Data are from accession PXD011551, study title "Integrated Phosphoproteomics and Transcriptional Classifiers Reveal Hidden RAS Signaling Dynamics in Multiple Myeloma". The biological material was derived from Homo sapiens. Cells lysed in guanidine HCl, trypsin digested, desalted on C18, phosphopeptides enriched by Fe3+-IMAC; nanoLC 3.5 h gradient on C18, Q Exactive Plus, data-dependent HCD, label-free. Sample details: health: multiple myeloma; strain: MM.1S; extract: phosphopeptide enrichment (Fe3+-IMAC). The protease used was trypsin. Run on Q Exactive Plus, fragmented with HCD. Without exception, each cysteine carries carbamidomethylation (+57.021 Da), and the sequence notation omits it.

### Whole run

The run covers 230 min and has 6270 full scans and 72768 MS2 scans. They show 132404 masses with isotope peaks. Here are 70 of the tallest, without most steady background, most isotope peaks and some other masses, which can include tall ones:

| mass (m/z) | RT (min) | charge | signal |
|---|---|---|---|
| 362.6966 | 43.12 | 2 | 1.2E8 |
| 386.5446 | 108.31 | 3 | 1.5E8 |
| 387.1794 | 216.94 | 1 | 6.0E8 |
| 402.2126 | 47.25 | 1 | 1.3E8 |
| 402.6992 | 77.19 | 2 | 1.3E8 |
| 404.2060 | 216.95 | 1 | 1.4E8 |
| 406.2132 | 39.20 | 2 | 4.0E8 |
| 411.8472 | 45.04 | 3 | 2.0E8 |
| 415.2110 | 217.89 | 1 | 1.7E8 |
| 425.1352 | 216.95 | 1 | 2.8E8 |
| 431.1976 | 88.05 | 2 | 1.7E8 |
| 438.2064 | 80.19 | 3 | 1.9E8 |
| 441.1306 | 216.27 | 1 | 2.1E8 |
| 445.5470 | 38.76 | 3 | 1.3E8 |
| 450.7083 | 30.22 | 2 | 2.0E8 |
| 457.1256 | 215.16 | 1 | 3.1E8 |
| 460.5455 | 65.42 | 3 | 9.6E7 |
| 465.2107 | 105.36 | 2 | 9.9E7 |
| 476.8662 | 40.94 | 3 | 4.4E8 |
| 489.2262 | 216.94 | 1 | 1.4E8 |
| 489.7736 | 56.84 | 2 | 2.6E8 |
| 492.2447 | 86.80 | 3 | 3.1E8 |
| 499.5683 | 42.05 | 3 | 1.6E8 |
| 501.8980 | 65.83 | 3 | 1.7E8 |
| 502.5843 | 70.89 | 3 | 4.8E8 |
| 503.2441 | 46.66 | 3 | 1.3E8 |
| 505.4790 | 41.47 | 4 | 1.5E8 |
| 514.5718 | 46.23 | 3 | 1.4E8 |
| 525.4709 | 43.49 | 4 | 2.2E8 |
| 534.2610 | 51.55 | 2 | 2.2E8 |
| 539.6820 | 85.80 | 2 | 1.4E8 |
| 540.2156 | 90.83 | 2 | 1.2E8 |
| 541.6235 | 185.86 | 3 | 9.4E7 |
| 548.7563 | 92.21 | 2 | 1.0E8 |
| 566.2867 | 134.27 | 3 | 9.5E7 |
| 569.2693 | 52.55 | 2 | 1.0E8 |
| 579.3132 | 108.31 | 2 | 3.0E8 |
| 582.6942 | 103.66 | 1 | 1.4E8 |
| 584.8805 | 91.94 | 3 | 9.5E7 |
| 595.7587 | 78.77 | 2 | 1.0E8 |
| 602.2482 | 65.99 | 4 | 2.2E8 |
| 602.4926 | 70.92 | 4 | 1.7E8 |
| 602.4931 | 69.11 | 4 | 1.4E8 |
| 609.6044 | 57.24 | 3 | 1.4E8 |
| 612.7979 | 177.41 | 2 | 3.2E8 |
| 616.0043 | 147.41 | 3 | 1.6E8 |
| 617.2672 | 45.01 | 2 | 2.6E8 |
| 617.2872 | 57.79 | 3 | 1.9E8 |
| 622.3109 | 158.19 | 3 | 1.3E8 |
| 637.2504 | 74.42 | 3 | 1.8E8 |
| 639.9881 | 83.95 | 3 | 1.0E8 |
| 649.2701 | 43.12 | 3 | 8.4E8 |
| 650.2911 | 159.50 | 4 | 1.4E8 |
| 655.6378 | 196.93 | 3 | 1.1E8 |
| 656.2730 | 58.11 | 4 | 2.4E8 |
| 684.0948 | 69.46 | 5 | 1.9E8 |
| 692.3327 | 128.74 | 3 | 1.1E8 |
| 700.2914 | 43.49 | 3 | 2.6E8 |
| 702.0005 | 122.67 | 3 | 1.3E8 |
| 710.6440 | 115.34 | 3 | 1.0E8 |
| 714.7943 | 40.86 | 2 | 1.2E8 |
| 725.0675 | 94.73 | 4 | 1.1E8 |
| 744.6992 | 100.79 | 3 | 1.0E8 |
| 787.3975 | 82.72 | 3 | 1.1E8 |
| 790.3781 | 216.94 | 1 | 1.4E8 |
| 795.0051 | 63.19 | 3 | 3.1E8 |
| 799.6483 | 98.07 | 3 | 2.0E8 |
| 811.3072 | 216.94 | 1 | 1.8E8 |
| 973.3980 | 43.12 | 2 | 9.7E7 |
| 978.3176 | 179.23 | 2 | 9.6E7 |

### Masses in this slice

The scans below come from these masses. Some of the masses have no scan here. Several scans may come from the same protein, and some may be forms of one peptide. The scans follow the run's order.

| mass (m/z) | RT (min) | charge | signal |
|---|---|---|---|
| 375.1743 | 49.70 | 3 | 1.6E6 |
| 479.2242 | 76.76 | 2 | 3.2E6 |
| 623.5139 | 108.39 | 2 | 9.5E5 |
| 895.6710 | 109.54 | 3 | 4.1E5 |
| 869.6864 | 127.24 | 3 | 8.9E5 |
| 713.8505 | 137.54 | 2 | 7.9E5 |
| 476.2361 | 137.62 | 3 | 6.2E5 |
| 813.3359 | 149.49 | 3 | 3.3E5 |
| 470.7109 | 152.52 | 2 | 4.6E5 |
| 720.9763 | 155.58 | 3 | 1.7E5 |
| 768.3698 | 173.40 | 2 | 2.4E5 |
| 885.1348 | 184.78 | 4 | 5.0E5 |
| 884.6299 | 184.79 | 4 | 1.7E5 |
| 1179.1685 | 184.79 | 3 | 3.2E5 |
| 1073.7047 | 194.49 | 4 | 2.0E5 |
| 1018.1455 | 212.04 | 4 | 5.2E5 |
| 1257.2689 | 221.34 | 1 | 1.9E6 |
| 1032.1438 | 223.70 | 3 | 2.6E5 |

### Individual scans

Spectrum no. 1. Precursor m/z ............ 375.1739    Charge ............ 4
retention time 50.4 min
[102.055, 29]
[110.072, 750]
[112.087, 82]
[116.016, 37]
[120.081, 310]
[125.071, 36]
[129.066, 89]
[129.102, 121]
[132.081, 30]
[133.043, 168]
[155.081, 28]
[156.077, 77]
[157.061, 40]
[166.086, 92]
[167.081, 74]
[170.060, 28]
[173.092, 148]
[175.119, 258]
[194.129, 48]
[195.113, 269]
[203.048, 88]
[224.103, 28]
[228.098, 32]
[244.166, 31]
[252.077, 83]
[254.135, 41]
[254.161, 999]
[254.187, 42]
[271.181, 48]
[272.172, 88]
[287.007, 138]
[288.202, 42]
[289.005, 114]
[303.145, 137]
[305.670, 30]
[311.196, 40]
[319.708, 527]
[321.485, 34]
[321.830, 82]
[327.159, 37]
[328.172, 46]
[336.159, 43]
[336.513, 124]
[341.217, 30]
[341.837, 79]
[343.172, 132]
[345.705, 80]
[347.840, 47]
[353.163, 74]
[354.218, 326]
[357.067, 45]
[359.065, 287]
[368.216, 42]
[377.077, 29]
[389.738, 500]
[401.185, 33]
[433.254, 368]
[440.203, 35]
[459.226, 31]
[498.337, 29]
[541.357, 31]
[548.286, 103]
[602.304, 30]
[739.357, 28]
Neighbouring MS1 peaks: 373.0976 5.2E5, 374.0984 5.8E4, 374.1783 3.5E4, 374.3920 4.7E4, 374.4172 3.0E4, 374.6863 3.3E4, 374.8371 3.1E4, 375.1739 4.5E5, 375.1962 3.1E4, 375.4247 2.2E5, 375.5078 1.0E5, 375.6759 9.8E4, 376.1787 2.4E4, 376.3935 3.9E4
Fragment annotation: H immonium at 110.072; R-NH3 immonium at 112.087; F immonium at 120.081; y1 at 166.086; b2 at 254.161; y2 at 303.145; y5^2 at 353.163; y3 at 440.203
Assignment: RPSS(+79.97)TALHQHHF [possible, 40%]; else RPSST(+79.97)ALHQHHF [unlikely, 35%]; else RPS(+79.97)STALHQHHF [unlikely, 15%]
Localization is not certain.
From: LIM domain-containing protein 1 (LIMD1, Q9UGP4)

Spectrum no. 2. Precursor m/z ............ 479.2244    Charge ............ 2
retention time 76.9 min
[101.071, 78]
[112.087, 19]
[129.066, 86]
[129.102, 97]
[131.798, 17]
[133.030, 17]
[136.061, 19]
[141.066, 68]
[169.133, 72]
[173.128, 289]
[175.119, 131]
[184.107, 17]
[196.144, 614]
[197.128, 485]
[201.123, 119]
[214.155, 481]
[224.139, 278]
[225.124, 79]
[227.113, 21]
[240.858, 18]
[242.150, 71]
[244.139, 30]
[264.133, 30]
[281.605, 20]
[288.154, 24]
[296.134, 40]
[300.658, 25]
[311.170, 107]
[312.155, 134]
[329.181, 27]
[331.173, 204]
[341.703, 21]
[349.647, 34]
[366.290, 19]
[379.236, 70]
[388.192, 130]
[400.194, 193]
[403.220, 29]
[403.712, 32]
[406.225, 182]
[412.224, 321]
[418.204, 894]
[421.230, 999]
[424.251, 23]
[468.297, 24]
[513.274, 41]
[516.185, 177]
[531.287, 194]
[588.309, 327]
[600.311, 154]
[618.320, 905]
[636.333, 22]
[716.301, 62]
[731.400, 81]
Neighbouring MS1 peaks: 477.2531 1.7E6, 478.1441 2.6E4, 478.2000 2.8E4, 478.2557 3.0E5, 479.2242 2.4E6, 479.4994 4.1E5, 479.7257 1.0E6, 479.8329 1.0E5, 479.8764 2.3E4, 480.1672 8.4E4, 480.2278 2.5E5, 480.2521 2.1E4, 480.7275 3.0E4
Fragment annotation: a1 at 101.071; R-NH3 immonium at 112.087; int LS-CO at 173.128; y1 at 175.119; int LS at 201.123; a2 at 214.155; b2-H2O at 224.139; b2-NH3 at 225.124; b2 at 242.150; y2-H3PO4 at 244.139; int SLS at 288.154; b3-H2O at 311.170; b3-NH3 at 312.155; b3 at 329.181; y3-H3PO4 at 331.173; y6-H2O^2 at 349.647; y4-H3PO4 at 418.204; b4-H2O at 424.251; y4 at 516.185; y5-H3PO4 at 531.287; y6-H3PO4 at 618.320; y6 at 716.301; y7-H3PO4 at 731.400
Assignment: QLSLSSS(+79.97)R [likely, 75%]; else QLSLSS(+79.97)SR [unlikely, 20%]
Localization is not certain.
From: LIM domain-containing protein 1 (LIMD1, Q9UGP4)

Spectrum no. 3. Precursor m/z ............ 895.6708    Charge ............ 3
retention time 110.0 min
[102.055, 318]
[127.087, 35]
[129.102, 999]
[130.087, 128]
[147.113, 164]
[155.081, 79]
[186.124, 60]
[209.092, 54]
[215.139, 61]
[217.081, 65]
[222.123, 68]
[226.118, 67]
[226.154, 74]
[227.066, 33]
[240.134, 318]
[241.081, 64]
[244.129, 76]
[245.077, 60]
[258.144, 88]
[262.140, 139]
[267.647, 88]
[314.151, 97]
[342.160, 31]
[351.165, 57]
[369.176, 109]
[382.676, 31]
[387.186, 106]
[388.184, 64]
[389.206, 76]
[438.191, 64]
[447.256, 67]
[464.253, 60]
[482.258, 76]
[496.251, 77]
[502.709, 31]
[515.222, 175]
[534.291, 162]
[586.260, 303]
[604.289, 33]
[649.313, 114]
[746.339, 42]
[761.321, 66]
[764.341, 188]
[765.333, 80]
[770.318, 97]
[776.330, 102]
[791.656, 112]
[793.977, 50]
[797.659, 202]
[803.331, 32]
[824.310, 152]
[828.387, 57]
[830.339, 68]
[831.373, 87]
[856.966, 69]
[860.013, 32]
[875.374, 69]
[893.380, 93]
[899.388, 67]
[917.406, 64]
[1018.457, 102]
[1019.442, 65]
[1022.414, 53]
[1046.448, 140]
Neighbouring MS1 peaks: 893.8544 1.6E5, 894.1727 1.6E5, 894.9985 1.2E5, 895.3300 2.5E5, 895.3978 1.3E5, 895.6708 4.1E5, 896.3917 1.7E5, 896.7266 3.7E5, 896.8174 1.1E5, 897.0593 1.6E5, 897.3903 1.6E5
Fragment annotation: E immonium at 102.055; y1-H2O at 129.102; y1-NH3 at 130.087; y1 at 147.113; b2-NH3 at 226.118; y2-H2O at 244.129; y2 at 262.140; y5^2 at 267.647; y7^2 at 382.676; int DGKS at 388.184; y8-H2O^2 at 438.191; y5 at 534.291; y6 at 649.313; y7-H2O at 746.339; y7 at 764.341; y8-H2O at 875.374; y8 at 893.380; y10-H3PO4 at 1019.442; b9-H2O at 1022.414
Assignment: KNDM(+15.99)DEPPPLDY(+79.97)GS(+79.97)GEDDGKSDK [probable, 90%]
From: Chromodomain-helicase-DNA-binding protein 3 (CHD3, Q12873)

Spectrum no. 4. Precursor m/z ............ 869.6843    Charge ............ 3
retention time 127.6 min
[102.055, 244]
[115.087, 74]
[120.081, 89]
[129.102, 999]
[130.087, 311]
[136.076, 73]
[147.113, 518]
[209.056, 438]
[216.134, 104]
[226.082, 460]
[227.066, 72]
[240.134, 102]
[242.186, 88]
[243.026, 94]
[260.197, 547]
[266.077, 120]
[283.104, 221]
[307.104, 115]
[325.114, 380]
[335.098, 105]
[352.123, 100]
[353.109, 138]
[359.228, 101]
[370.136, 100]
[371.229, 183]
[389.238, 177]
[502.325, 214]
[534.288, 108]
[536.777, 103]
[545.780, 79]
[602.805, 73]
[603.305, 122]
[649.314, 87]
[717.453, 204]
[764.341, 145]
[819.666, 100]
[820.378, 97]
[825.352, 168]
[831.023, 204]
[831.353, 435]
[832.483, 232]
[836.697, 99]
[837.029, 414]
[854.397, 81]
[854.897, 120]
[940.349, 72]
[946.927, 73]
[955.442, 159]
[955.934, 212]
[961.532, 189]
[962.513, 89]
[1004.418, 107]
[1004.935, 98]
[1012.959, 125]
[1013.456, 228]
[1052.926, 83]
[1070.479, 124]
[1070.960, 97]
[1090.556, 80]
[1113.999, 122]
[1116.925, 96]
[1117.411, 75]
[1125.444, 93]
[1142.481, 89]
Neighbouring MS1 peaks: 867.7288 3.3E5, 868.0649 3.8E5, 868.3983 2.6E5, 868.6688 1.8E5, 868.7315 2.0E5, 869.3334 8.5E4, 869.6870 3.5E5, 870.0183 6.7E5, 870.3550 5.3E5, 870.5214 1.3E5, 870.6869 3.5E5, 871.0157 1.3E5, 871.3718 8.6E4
Fragment annotation: E immonium at 102.055; y1-H2O at 129.102; y1-NH3 at 130.087; Y immonium at 136.076; y1 at 147.113; y5 at 534.288; y6 at 649.314; y7 at 764.341; y10 at 1117.411
Assignment: KNDM(+15.99)DEPPPLDYGS(+79.97)GEDDGKSDK isolated at M+2 [likely, 70%]; else KNDM(+15.99)DEPPPLDY(+79.97)GSGEDDGKSDK isolated at M+2 [unlikely, 15%]
Localization is not certain.
From: Chromodomain-helicase-DNA-binding protein 3 (CHD3, Q12873)

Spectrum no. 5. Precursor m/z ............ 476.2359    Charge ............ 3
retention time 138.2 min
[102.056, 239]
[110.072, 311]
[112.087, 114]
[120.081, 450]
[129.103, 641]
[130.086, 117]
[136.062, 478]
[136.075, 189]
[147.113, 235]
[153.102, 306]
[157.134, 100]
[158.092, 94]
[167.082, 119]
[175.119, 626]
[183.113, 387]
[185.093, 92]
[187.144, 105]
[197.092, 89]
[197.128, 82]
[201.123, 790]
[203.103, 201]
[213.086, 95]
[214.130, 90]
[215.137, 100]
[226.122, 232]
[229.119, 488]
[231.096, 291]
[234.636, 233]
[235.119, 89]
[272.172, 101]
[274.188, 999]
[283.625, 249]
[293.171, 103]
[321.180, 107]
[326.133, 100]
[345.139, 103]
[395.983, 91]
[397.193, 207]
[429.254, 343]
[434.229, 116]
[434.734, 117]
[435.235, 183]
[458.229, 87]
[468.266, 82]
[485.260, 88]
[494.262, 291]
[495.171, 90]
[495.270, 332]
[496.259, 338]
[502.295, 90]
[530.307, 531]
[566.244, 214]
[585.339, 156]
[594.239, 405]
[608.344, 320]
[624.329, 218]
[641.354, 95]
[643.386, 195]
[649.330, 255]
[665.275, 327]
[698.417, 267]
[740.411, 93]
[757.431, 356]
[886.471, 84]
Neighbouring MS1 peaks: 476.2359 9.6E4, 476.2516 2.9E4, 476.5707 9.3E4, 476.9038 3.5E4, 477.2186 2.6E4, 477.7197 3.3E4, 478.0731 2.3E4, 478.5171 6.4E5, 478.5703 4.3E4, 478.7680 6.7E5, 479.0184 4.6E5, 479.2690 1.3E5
Fragment annotation: R-NH3 immonium at 112.087; y1-NH3 at 158.092; y1 at 175.119; b2 at 214.130; y2 at 274.188; b4-H3PO4 at 397.193; b4 at 495.171; b5-H3PO4 at 496.259; y4 at 502.295; a5 at 566.244; y5-CH4SO at 585.339; b5 at 594.239; y5 at 649.330; b6 at 665.275; y6-CH4SO at 698.417
Assignment: RGS(+79.97)NVALM(+15.99)LDVR [confident, 99%]
From: Tyrosine-protein phosphatase non-receptor type 7 (PTPN7, P35236)

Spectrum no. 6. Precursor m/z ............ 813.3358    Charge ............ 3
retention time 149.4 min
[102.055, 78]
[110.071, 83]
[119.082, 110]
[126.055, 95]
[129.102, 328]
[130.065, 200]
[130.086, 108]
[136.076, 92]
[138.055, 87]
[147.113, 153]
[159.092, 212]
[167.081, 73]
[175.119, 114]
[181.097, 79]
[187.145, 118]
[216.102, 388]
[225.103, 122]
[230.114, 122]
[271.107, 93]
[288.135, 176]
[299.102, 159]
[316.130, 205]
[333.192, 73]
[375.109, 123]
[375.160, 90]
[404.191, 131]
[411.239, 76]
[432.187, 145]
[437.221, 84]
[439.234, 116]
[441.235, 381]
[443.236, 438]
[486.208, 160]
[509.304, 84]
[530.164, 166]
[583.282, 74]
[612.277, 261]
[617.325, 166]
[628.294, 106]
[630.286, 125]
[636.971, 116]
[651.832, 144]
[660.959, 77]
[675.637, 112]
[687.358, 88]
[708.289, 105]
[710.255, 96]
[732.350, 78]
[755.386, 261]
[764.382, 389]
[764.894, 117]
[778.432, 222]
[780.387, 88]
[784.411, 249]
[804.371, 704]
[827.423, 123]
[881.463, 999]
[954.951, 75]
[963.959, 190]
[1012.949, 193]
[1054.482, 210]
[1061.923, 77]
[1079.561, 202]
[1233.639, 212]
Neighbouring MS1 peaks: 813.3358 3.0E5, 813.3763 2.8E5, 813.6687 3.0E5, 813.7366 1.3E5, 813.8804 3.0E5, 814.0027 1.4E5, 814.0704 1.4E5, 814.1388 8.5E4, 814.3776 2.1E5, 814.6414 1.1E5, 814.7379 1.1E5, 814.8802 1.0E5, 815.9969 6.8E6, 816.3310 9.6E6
Fragment annotation: E immonium at 102.055; H immonium at 110.071; y1-H2O at 129.102; y1-NH3 at 130.086; Y immonium at 136.076; y1 at 147.113; W immonium at 159.092; a2 at 288.135; b2 at 316.130; y2 at 333.192; y4 at 583.282; y18^3 at 708.289; y18-H3PO4^2 at 1012.949; y9 at 1054.482; y18^2 at 1061.923
Assignment: WEPGSVRHST(+79.97)S(+79.97)PASSEYSWK [unlikely, 30%]; else WEPGSVRHS(+79.97)TS(+79.97)PASSEYSWK [unlikely, 25%]; else WEPGS(+79.97)VRHSTS(+79.97)PASSEYSWK [unlikely, 20%]; else WEPGSVRHS(+79.97)T(+79.97)SPASSEYSWK [unlikely, 5%]
Localization is not certain.
From: Tetratricopeptide repeat protein 14 (TTC14, Q96N46), if the peptide is right

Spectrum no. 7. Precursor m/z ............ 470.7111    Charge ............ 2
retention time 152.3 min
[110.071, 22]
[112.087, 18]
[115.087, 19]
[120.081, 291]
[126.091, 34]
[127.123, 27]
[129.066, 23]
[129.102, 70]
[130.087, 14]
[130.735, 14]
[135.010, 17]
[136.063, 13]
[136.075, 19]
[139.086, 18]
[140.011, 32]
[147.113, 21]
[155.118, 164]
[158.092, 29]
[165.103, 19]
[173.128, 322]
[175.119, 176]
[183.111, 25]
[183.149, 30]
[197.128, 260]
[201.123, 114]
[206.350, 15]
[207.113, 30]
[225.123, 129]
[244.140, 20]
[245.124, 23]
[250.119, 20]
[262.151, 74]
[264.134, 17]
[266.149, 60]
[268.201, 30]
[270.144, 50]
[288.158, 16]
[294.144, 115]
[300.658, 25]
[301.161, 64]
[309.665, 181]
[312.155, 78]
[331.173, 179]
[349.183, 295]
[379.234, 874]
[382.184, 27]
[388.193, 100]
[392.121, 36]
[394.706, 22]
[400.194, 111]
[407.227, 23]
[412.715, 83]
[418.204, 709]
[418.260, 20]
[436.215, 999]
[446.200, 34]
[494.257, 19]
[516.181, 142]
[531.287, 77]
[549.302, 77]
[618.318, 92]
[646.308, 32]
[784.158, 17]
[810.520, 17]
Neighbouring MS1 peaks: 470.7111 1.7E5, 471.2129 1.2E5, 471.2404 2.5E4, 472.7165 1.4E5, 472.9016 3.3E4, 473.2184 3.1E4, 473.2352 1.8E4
Fragment annotation: R-NH3 immonium at 112.087; y1-NH3 at 158.092; int LS-CO at 173.128; y1 at 175.119; int LS-H2O at 183.111; a2 at 197.128; int LS at 201.123; b2-H2O at 207.113; b2 at 225.123; y2-H2O at 244.140; y2-NH3 at 245.124; y2 at 262.151; y5-H3PO4^2 at 266.149; b3-H2O at 294.144; y6-H3PO4^2 at 309.665; b3 at 312.155; y3-H2O at 331.173; y3 at 349.183; b4-H2O at 407.227; y4-H3PO4 at 418.204; b5-H3PO4 at 494.257; y4 at 516.181; y5-H3PO4 at 531.287; y6-H3PO4 at 618.318
Assignment: (-17.03)-QLSLS(+79.97)SSR [likely, 65%]; else (-17.03)-QLS(+79.97)LSSSR [unlikely, 30%]; else (-17.03)-QLSLSS(+79.97)SR [unlikely, 5%]
Localization is not certain.
From: LIM domain-containing protein 1 (LIMD1, Q9UGP4)

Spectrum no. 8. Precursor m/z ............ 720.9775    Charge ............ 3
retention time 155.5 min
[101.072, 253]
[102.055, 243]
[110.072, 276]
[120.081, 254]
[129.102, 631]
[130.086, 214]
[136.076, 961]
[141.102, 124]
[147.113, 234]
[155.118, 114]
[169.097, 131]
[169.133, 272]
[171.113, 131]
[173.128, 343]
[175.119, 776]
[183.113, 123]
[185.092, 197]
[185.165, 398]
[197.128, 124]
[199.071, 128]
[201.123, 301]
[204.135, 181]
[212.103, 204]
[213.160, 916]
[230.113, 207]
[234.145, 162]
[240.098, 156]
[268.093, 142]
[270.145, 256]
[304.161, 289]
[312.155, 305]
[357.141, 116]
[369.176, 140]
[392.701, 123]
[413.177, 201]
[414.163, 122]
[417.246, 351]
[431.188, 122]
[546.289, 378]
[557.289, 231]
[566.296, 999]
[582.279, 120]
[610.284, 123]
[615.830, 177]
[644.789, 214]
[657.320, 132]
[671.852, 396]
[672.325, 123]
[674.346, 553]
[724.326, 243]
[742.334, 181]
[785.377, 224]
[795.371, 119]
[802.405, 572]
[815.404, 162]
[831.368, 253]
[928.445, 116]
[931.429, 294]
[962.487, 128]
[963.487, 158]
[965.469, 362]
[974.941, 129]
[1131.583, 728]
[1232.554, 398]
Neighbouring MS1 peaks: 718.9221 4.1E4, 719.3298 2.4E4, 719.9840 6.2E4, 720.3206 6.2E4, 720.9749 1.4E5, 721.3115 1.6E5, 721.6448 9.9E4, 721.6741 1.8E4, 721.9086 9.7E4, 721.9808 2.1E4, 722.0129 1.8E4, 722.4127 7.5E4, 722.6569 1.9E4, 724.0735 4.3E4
Fragment annotation: a1 at 101.072; E immonium at 102.055; Y immonium at 136.076; y1 at 175.119; b2-H2O at 212.103; b2 at 230.113; y2 at 304.161; int PVD at 312.155; b4-NH3 at 357.141; int GPVD at 369.176; y6-H2O^2 at 392.701; b5-H2O at 413.177; b5-NH3 at 414.163; y3 at 417.246; b5 at 431.188; y4 at 546.289; b7-NH3 at 610.284; y5-NH3 at 657.320; y5 at 674.346; b8-H2O at 724.326; b8 at 742.334; y6-NH3 at 785.377; y6 at 802.405; y7 at 965.469
Assignment: QTSGGPVDASS(+79.97)EYQQELER [likely, 70%]; else QTSGGPVDAS(+79.97)SEYQQELER [unlikely, 30%]
Localization is not certain.
From: ATP synthase peripheral stalk subunit F6, mitochondrial (ATP5PF, P18859)

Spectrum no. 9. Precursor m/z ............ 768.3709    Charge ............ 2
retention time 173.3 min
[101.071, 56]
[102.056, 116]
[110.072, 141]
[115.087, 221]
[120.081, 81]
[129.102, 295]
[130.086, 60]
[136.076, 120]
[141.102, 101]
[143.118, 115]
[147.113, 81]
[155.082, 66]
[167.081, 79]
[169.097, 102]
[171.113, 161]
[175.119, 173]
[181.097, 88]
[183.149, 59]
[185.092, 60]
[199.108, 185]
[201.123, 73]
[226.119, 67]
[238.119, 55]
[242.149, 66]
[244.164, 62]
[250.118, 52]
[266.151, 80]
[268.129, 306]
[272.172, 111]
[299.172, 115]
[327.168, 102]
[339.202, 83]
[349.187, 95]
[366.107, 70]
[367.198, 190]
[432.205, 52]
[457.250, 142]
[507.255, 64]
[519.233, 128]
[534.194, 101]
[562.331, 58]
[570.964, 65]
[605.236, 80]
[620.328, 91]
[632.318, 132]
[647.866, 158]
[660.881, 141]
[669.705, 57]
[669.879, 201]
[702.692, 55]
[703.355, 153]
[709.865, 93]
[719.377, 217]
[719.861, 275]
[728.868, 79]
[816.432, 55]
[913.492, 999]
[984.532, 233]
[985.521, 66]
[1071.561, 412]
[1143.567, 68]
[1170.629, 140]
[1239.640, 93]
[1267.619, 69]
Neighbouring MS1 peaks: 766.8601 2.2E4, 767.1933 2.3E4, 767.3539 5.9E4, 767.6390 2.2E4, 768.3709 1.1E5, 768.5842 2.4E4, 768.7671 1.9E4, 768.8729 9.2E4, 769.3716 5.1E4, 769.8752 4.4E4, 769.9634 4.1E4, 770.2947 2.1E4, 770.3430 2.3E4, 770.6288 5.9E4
Fragment annotation: int AP-CO at 141.102; int AP at 169.097; a2 at 171.113; y1 at 175.119; b2-H2O at 181.097; b2 at 199.108; int LS at 201.123; b3-H3PO4 at 268.129; y2 at 272.172; b3 at 366.107; b4-H3PO4 at 367.198; y3 at 432.205; y8^2 at 457.250; y4 at 519.233; b5-H2O at 534.194; b6-H2O at 605.236; y12-H3PO4^2 at 620.328; y5 at 632.318; y6 at 703.355; p-H3PO4^2 at 719.377; y7 at 816.432; y8 at 913.492; y9 at 984.532; y10 at 1071.561; y11 at 1170.629; y12-H3PO4 at 1239.640
Assignment: TPS(+79.97)VSAPLALSCPR [confident, 98%]
From: LIM domain-containing protein 1 (LIMD1, Q9UGP4)

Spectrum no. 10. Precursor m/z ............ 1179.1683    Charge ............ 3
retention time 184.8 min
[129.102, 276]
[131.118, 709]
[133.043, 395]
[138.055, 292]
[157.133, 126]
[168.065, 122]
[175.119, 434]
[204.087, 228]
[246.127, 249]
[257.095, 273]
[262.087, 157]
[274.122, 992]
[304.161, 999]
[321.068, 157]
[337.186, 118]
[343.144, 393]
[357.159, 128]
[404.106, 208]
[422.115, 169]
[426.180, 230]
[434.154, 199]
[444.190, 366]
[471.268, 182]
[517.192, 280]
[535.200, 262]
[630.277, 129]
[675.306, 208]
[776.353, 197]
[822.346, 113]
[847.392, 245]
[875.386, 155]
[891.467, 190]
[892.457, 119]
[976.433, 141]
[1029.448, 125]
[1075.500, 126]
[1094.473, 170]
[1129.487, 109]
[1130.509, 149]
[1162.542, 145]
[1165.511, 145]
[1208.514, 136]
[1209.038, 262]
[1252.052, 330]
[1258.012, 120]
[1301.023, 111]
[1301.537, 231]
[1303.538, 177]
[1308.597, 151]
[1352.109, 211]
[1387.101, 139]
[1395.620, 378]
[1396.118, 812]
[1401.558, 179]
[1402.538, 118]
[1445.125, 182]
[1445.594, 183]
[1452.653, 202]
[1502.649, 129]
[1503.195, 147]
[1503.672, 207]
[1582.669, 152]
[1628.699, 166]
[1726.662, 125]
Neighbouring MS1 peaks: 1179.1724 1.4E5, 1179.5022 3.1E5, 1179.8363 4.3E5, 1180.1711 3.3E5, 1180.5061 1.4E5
Fragment annotation: C(cam) immonium at 133.043; y1 at 175.119; a2 at 246.127; int CT at 262.087; b2 at 274.122; y2 at 304.161; int CC at 321.068; int CCT-H2O at 404.106; int CCT at 422.115; b3 at 434.154; b4-H2O at 517.192; b4 at 535.200; b5-H2O at 630.277; y6 at 675.306; y7 at 776.353; b7 at 822.346; y8 at 847.392; y9 at 976.433; y19-H3PO4^2 at 1029.448; y21-H3PO4^2 at 1129.487; y24-H3PO4^2 at 1252.052; y24^2 at 1301.023; y12-H3PO4 at 1303.538; y25-H3PO4^2 at 1308.597; y26-H3PO4^2 at 1352.109; y27-H3PO4^2 at 1395.620; y27-H3PO4^2 iso1 at 1396.118; y15-H3PO4 at 1628.699
Assignment: LCCTLSSLSSAAETGRDPLDS(+79.97)EEEATGAQDER [confident, 98%]
From: Isoform 3 of Cilia- and flagella-associated protein 410 (CFAP410, O43822-3) (or a close relative)

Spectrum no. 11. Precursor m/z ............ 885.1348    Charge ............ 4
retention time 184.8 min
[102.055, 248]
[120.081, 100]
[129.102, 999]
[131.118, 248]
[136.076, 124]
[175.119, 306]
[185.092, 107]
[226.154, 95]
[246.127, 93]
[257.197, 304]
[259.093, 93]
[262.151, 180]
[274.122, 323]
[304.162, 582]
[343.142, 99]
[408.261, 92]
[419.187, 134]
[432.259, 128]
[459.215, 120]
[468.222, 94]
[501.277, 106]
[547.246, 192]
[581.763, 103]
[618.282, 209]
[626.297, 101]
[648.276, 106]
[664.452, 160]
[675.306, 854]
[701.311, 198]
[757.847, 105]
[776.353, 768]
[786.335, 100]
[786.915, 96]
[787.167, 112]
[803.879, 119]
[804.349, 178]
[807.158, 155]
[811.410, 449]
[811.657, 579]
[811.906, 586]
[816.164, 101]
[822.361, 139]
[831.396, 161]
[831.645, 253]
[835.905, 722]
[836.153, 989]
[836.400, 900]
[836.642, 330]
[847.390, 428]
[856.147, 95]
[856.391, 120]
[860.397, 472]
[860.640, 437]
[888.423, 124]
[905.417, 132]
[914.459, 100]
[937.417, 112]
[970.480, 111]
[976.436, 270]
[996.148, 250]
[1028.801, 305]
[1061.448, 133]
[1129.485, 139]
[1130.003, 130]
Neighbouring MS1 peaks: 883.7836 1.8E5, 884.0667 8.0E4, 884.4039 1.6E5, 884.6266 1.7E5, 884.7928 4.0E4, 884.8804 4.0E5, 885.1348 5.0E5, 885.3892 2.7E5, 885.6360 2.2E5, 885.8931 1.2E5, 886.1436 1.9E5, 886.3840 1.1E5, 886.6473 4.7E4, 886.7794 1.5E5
Fragment annotation: E immonium at 102.055; y1 at 175.119; a2 at 246.127; b2 at 274.122; y2 at 304.162; y3 at 419.187; y4 at 547.246; y5 at 618.282; b5 at 648.276; y6 at 675.306; y7 at 776.353; b7-H2O at 804.349; y8 at 847.390; b17^2 at 905.417; y9 at 976.436; y21-H3PO4^2 at 1129.485
Assignment: LCCTLSSLSSAAETGRDPLDS(+79.97)EEEATGAQDER isolated at M+2 [possible, 40%]; else LCCTLSSLSSAAET(+79.97)GRDPLDSEEEATGAQDER isolated at M+2 [unlikely, 15%]; else LCCTLSSLSS(+79.97)AAETGRDPLDSEEEATGAQDER isolated at M+2 [unlikely, 10%]; else LCCTLSSLS(+79.97)SAAETGRDPLDSEEEATGAQDER isolated at M+2 [unlikely, 10%]
Localization is not certain.
From: Isoform 3 of Cilia- and flagella-associated protein 410 (CFAP410, O43822-3) (or a close relative), if the peptide is right

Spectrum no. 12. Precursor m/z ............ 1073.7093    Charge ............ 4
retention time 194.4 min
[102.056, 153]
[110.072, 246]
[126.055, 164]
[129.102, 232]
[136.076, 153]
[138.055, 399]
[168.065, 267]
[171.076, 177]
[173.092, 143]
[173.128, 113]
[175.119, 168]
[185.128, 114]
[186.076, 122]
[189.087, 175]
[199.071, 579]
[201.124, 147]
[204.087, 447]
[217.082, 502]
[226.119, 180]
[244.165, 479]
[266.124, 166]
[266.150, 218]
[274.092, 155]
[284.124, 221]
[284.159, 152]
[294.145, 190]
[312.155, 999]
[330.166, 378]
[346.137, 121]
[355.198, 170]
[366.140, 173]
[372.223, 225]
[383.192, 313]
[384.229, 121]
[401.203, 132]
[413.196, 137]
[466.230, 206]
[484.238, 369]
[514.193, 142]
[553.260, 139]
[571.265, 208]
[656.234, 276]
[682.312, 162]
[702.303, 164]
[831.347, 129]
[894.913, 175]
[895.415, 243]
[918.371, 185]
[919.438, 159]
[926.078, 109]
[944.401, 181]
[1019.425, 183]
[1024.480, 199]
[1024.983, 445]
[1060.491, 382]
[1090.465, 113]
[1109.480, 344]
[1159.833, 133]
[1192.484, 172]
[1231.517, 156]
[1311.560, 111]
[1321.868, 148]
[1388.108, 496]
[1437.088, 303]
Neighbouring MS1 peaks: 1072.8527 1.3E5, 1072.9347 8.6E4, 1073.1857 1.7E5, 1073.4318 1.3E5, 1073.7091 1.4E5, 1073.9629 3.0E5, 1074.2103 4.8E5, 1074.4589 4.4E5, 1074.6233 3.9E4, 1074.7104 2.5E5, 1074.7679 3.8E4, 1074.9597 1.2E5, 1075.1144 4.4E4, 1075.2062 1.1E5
Fragment annotation: a1 at 102.056; H immonium at 110.072; y1-H2O at 129.102; Y immonium at 136.076; int AT at 173.092; int SL-CO at 173.128; int LA at 185.128; a2 at 189.087; b2-H2O at 199.071; int SL at 201.124; b2 at 217.082; int QP at 226.119; y2 at 244.165; int HQ at 266.124; b3-H2O at 312.155; b3 at 330.166; b4-H2O at 383.192; b4 at 401.203; int FHQ at 413.196; b5-H2O at 484.238; int PGPCED at 656.234; y6 at 682.312; b8-H2O at 831.347; y9 at 1024.480; y19-H3PO4^2 at 1060.491; y19^2 at 1109.480; y21^2 at 1231.517; y25-H3PO4^2 at 1388.108; y25^2 at 1437.088
Assignment: ESLATSEMSAFHQPGPCEDPSCLTHGDYYDNLSLAS(+79.97)PK [likely, 80%]; else ESLATSEMSAFHQPGPCEDPSCLTHGDYYDNLS(+79.97)LASPK [unlikely, 5%]
Localization is not certain.
From: LIM domain-containing protein 1 (LIMD1, Q9UGP4)

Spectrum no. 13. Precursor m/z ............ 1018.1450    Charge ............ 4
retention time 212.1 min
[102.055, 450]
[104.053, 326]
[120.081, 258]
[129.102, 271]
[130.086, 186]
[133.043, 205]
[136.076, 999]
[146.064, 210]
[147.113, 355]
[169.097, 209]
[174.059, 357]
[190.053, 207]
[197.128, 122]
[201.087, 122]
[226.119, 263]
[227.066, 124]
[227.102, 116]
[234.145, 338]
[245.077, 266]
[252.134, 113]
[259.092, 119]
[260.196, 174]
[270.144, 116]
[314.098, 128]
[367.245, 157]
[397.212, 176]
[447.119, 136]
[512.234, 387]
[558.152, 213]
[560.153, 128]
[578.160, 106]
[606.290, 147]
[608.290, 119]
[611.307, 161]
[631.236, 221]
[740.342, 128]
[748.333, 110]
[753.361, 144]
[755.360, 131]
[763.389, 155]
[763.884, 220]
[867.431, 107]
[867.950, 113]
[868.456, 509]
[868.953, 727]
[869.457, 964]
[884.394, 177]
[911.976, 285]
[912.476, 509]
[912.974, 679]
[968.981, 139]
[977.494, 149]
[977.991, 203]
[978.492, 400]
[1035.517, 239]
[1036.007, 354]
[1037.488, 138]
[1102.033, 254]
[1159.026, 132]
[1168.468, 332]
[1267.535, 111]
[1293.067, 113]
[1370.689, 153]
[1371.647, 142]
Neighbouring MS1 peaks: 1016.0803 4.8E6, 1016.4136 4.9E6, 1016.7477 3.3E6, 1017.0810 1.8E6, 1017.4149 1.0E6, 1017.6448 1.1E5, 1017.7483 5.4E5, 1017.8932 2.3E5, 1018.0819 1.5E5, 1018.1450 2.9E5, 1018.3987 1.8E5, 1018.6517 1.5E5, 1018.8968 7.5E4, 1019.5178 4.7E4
Fragment annotation: E immonium at 102.055; M immonium at 104.053; F immonium at 120.081; y1-H2O at 129.102; y1-NH3 at 130.086; C(cam) immonium at 133.043; Y immonium at 136.076; y1 at 147.113; y2 at 234.145; int PAT-H2O at 252.134; int PAT at 270.144; y3 at 397.212; y4 at 512.234; y5 at 611.307; int PATMDD at 631.236; y6 at 740.342; b7-NH3 at 748.333; y10-H3PO4 at 1168.468; y11-H3PO4 at 1267.535
Assignment: QLGDFFGMSNSYAECYPATMDDMAVDS(+79.97)DEEVDYSK isolated at M+2 [possible, 40%]; else QLGDFFGMSN(+0.98)SYAECYPATMDDMAVDS(+79.97)DEEVDYSK isolated at M+1 [unlikely, 5%]
The 1 Da shift has two readings: isotope or deamidation.
From: Protein Red (IK, Q13123), if the peptide is right

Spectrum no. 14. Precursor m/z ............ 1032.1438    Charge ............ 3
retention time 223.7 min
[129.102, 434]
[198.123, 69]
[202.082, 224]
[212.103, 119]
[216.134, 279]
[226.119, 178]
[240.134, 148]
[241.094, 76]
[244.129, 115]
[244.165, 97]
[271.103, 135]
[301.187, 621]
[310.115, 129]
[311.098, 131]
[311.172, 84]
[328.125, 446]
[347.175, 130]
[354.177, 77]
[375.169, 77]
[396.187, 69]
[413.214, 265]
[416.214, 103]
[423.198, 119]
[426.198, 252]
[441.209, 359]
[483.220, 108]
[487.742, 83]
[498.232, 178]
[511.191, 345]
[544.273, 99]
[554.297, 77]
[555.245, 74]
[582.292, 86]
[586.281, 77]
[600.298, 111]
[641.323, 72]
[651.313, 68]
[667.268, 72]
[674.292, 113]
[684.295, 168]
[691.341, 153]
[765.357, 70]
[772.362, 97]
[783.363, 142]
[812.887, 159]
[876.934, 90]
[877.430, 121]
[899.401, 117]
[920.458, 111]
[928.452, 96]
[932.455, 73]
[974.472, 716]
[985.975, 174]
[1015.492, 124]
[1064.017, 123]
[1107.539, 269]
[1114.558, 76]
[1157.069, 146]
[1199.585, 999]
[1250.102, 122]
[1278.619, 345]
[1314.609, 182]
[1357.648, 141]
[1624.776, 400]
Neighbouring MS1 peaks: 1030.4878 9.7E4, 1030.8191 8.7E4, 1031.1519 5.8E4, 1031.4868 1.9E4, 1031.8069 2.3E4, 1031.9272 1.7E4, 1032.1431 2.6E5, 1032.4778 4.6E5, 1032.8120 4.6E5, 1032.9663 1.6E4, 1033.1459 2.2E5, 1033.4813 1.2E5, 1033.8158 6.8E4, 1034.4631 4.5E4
Fragment annotation: y1-H2O at 129.102; int PQ-CO at 198.123; b2 at 202.082; int PN at 212.103; int SK at 216.134; int PQ at 226.119; int VSG at 244.129; y2 at 244.165; b3-H3PO4 at 271.103; y3 at 301.187; int PNV at 311.172; b4-H3PO4 at 328.125; int MSK at 347.175; int SGVM at 375.169; y4 at 416.214; int PNVD at 426.198; b5-H3PO4 at 441.209; y8^2 at 487.742; b6-H3PO4 at 498.232; y5 at 544.273; y10^2 at 600.298; int PNVDPQ at 651.313; int PWFQD at 674.292; b8-H3PO4 at 684.295; y6 at 691.341; b9-H3PO4 at 783.363; y14^2 at 812.887; y15^2 at 876.934; y15^2 iso1 at 877.430; y16^2 at 920.458; y8 at 974.472; y17^2 at 985.975; y19^2 at 1064.017; y20^2 at 1107.539; y21^2 at 1157.069; y10 at 1199.585; y23^2 at 1250.102; y24^2 at 1278.619; y11 at 1314.609; y14 at 1624.776
Assignment: SNS(+79.97)GLGGEVSGVMSKPNVDPQPWFQDGPK [probable, 90%]; else S(+79.97)NSGLGGEVSGVMSKPNVDPQPWFQDGPK [unlikely, 5%]
Localization is not certain.
From: LIM domain-containing protein 1 (LIMD1, Q9UGP4)

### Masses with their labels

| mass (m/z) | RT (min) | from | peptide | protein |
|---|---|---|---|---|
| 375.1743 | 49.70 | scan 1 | RPSS(+79.97)TALHQHHF (site uncertain) | LIMD1 |
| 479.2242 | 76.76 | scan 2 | QLSLSSS(+79.97)R (site uncertain) | LIMD1 |
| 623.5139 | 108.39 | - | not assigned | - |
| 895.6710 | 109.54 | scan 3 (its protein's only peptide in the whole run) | KNDM(+15.99)DEPPPLDY(+79.97)GS(+79.97)GEDDGKSDK | CHD3 (rests on one peptide) |
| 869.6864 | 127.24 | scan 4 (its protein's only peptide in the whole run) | KNDM(+15.99)DEPPPLDYGS(+79.97)GEDDGKSDK isolated at M+2 (site uncertain) | CHD3 (rests on one peptide) |
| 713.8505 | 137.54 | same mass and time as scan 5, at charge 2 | RGS(+79.97)NVALM(+15.99)LDVR | PTPN7 |
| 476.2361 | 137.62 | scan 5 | RGS(+79.97)NVALM(+15.99)LDVR | PTPN7 |
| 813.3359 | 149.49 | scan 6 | WEPGSVRHST(+79.97)S(+79.97)PASSEYSWK (only a guess) | TTC14, if the peptide is right |
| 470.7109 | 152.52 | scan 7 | (-17.03)-QLSLS(+79.97)SSR (site uncertain) | LIMD1 |
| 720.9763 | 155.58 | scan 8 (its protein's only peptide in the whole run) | QTSGGPVDASS(+79.97)EYQQELER (site uncertain) | ATP5PF (rests on one peptide) |
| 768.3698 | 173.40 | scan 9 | TPS(+79.97)VSAPLALSCPR | LIMD1 |
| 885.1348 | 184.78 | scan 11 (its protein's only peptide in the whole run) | LCCTLSSLSSAAETGRDPLDS(+79.97)EEEATGAQDER isolated at M+2 (only a guess) | CFAP410 (or a close relative), if the peptide is right (rests on one peptide) |
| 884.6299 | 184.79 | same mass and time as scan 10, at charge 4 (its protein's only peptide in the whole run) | LCCTLSSLSSAAETGRDPLDS(+79.97)EEEATGAQDER | CFAP410 (or a close relative) (rests on one peptide) |
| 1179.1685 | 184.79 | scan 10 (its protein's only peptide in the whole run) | LCCTLSSLSSAAETGRDPLDS(+79.97)EEEATGAQDER | CFAP410 (or a close relative) (rests on one peptide) |
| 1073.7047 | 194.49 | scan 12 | ESLATSEMSAFHQPGPCEDPSCLTHGDYYDNLSLAS(+79.97)PK (site uncertain) | LIMD1 |
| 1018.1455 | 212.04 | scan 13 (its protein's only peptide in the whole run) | QLGDFFGMSNSYAECYPATMDDMAVDS(+79.97)DEEVDYSK isolated at M+2 (only a guess) | IK, if the peptide is right (rests on one peptide) |
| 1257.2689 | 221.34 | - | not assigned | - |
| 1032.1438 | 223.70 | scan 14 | SNS(+79.97)GLGGEVSGVMSKPNVDPQPWFQDGPK (site uncertain) | LIMD1 |

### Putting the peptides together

- Scans 1, 2, 7, 9, 12 and 14: 5 peptides of LIM domain-containing protein 1 (LIMD1, Q9UGP4). These scans cover residues 152-189, 231-238, 294-307, 314-342 and 665-676 of its 676 residues.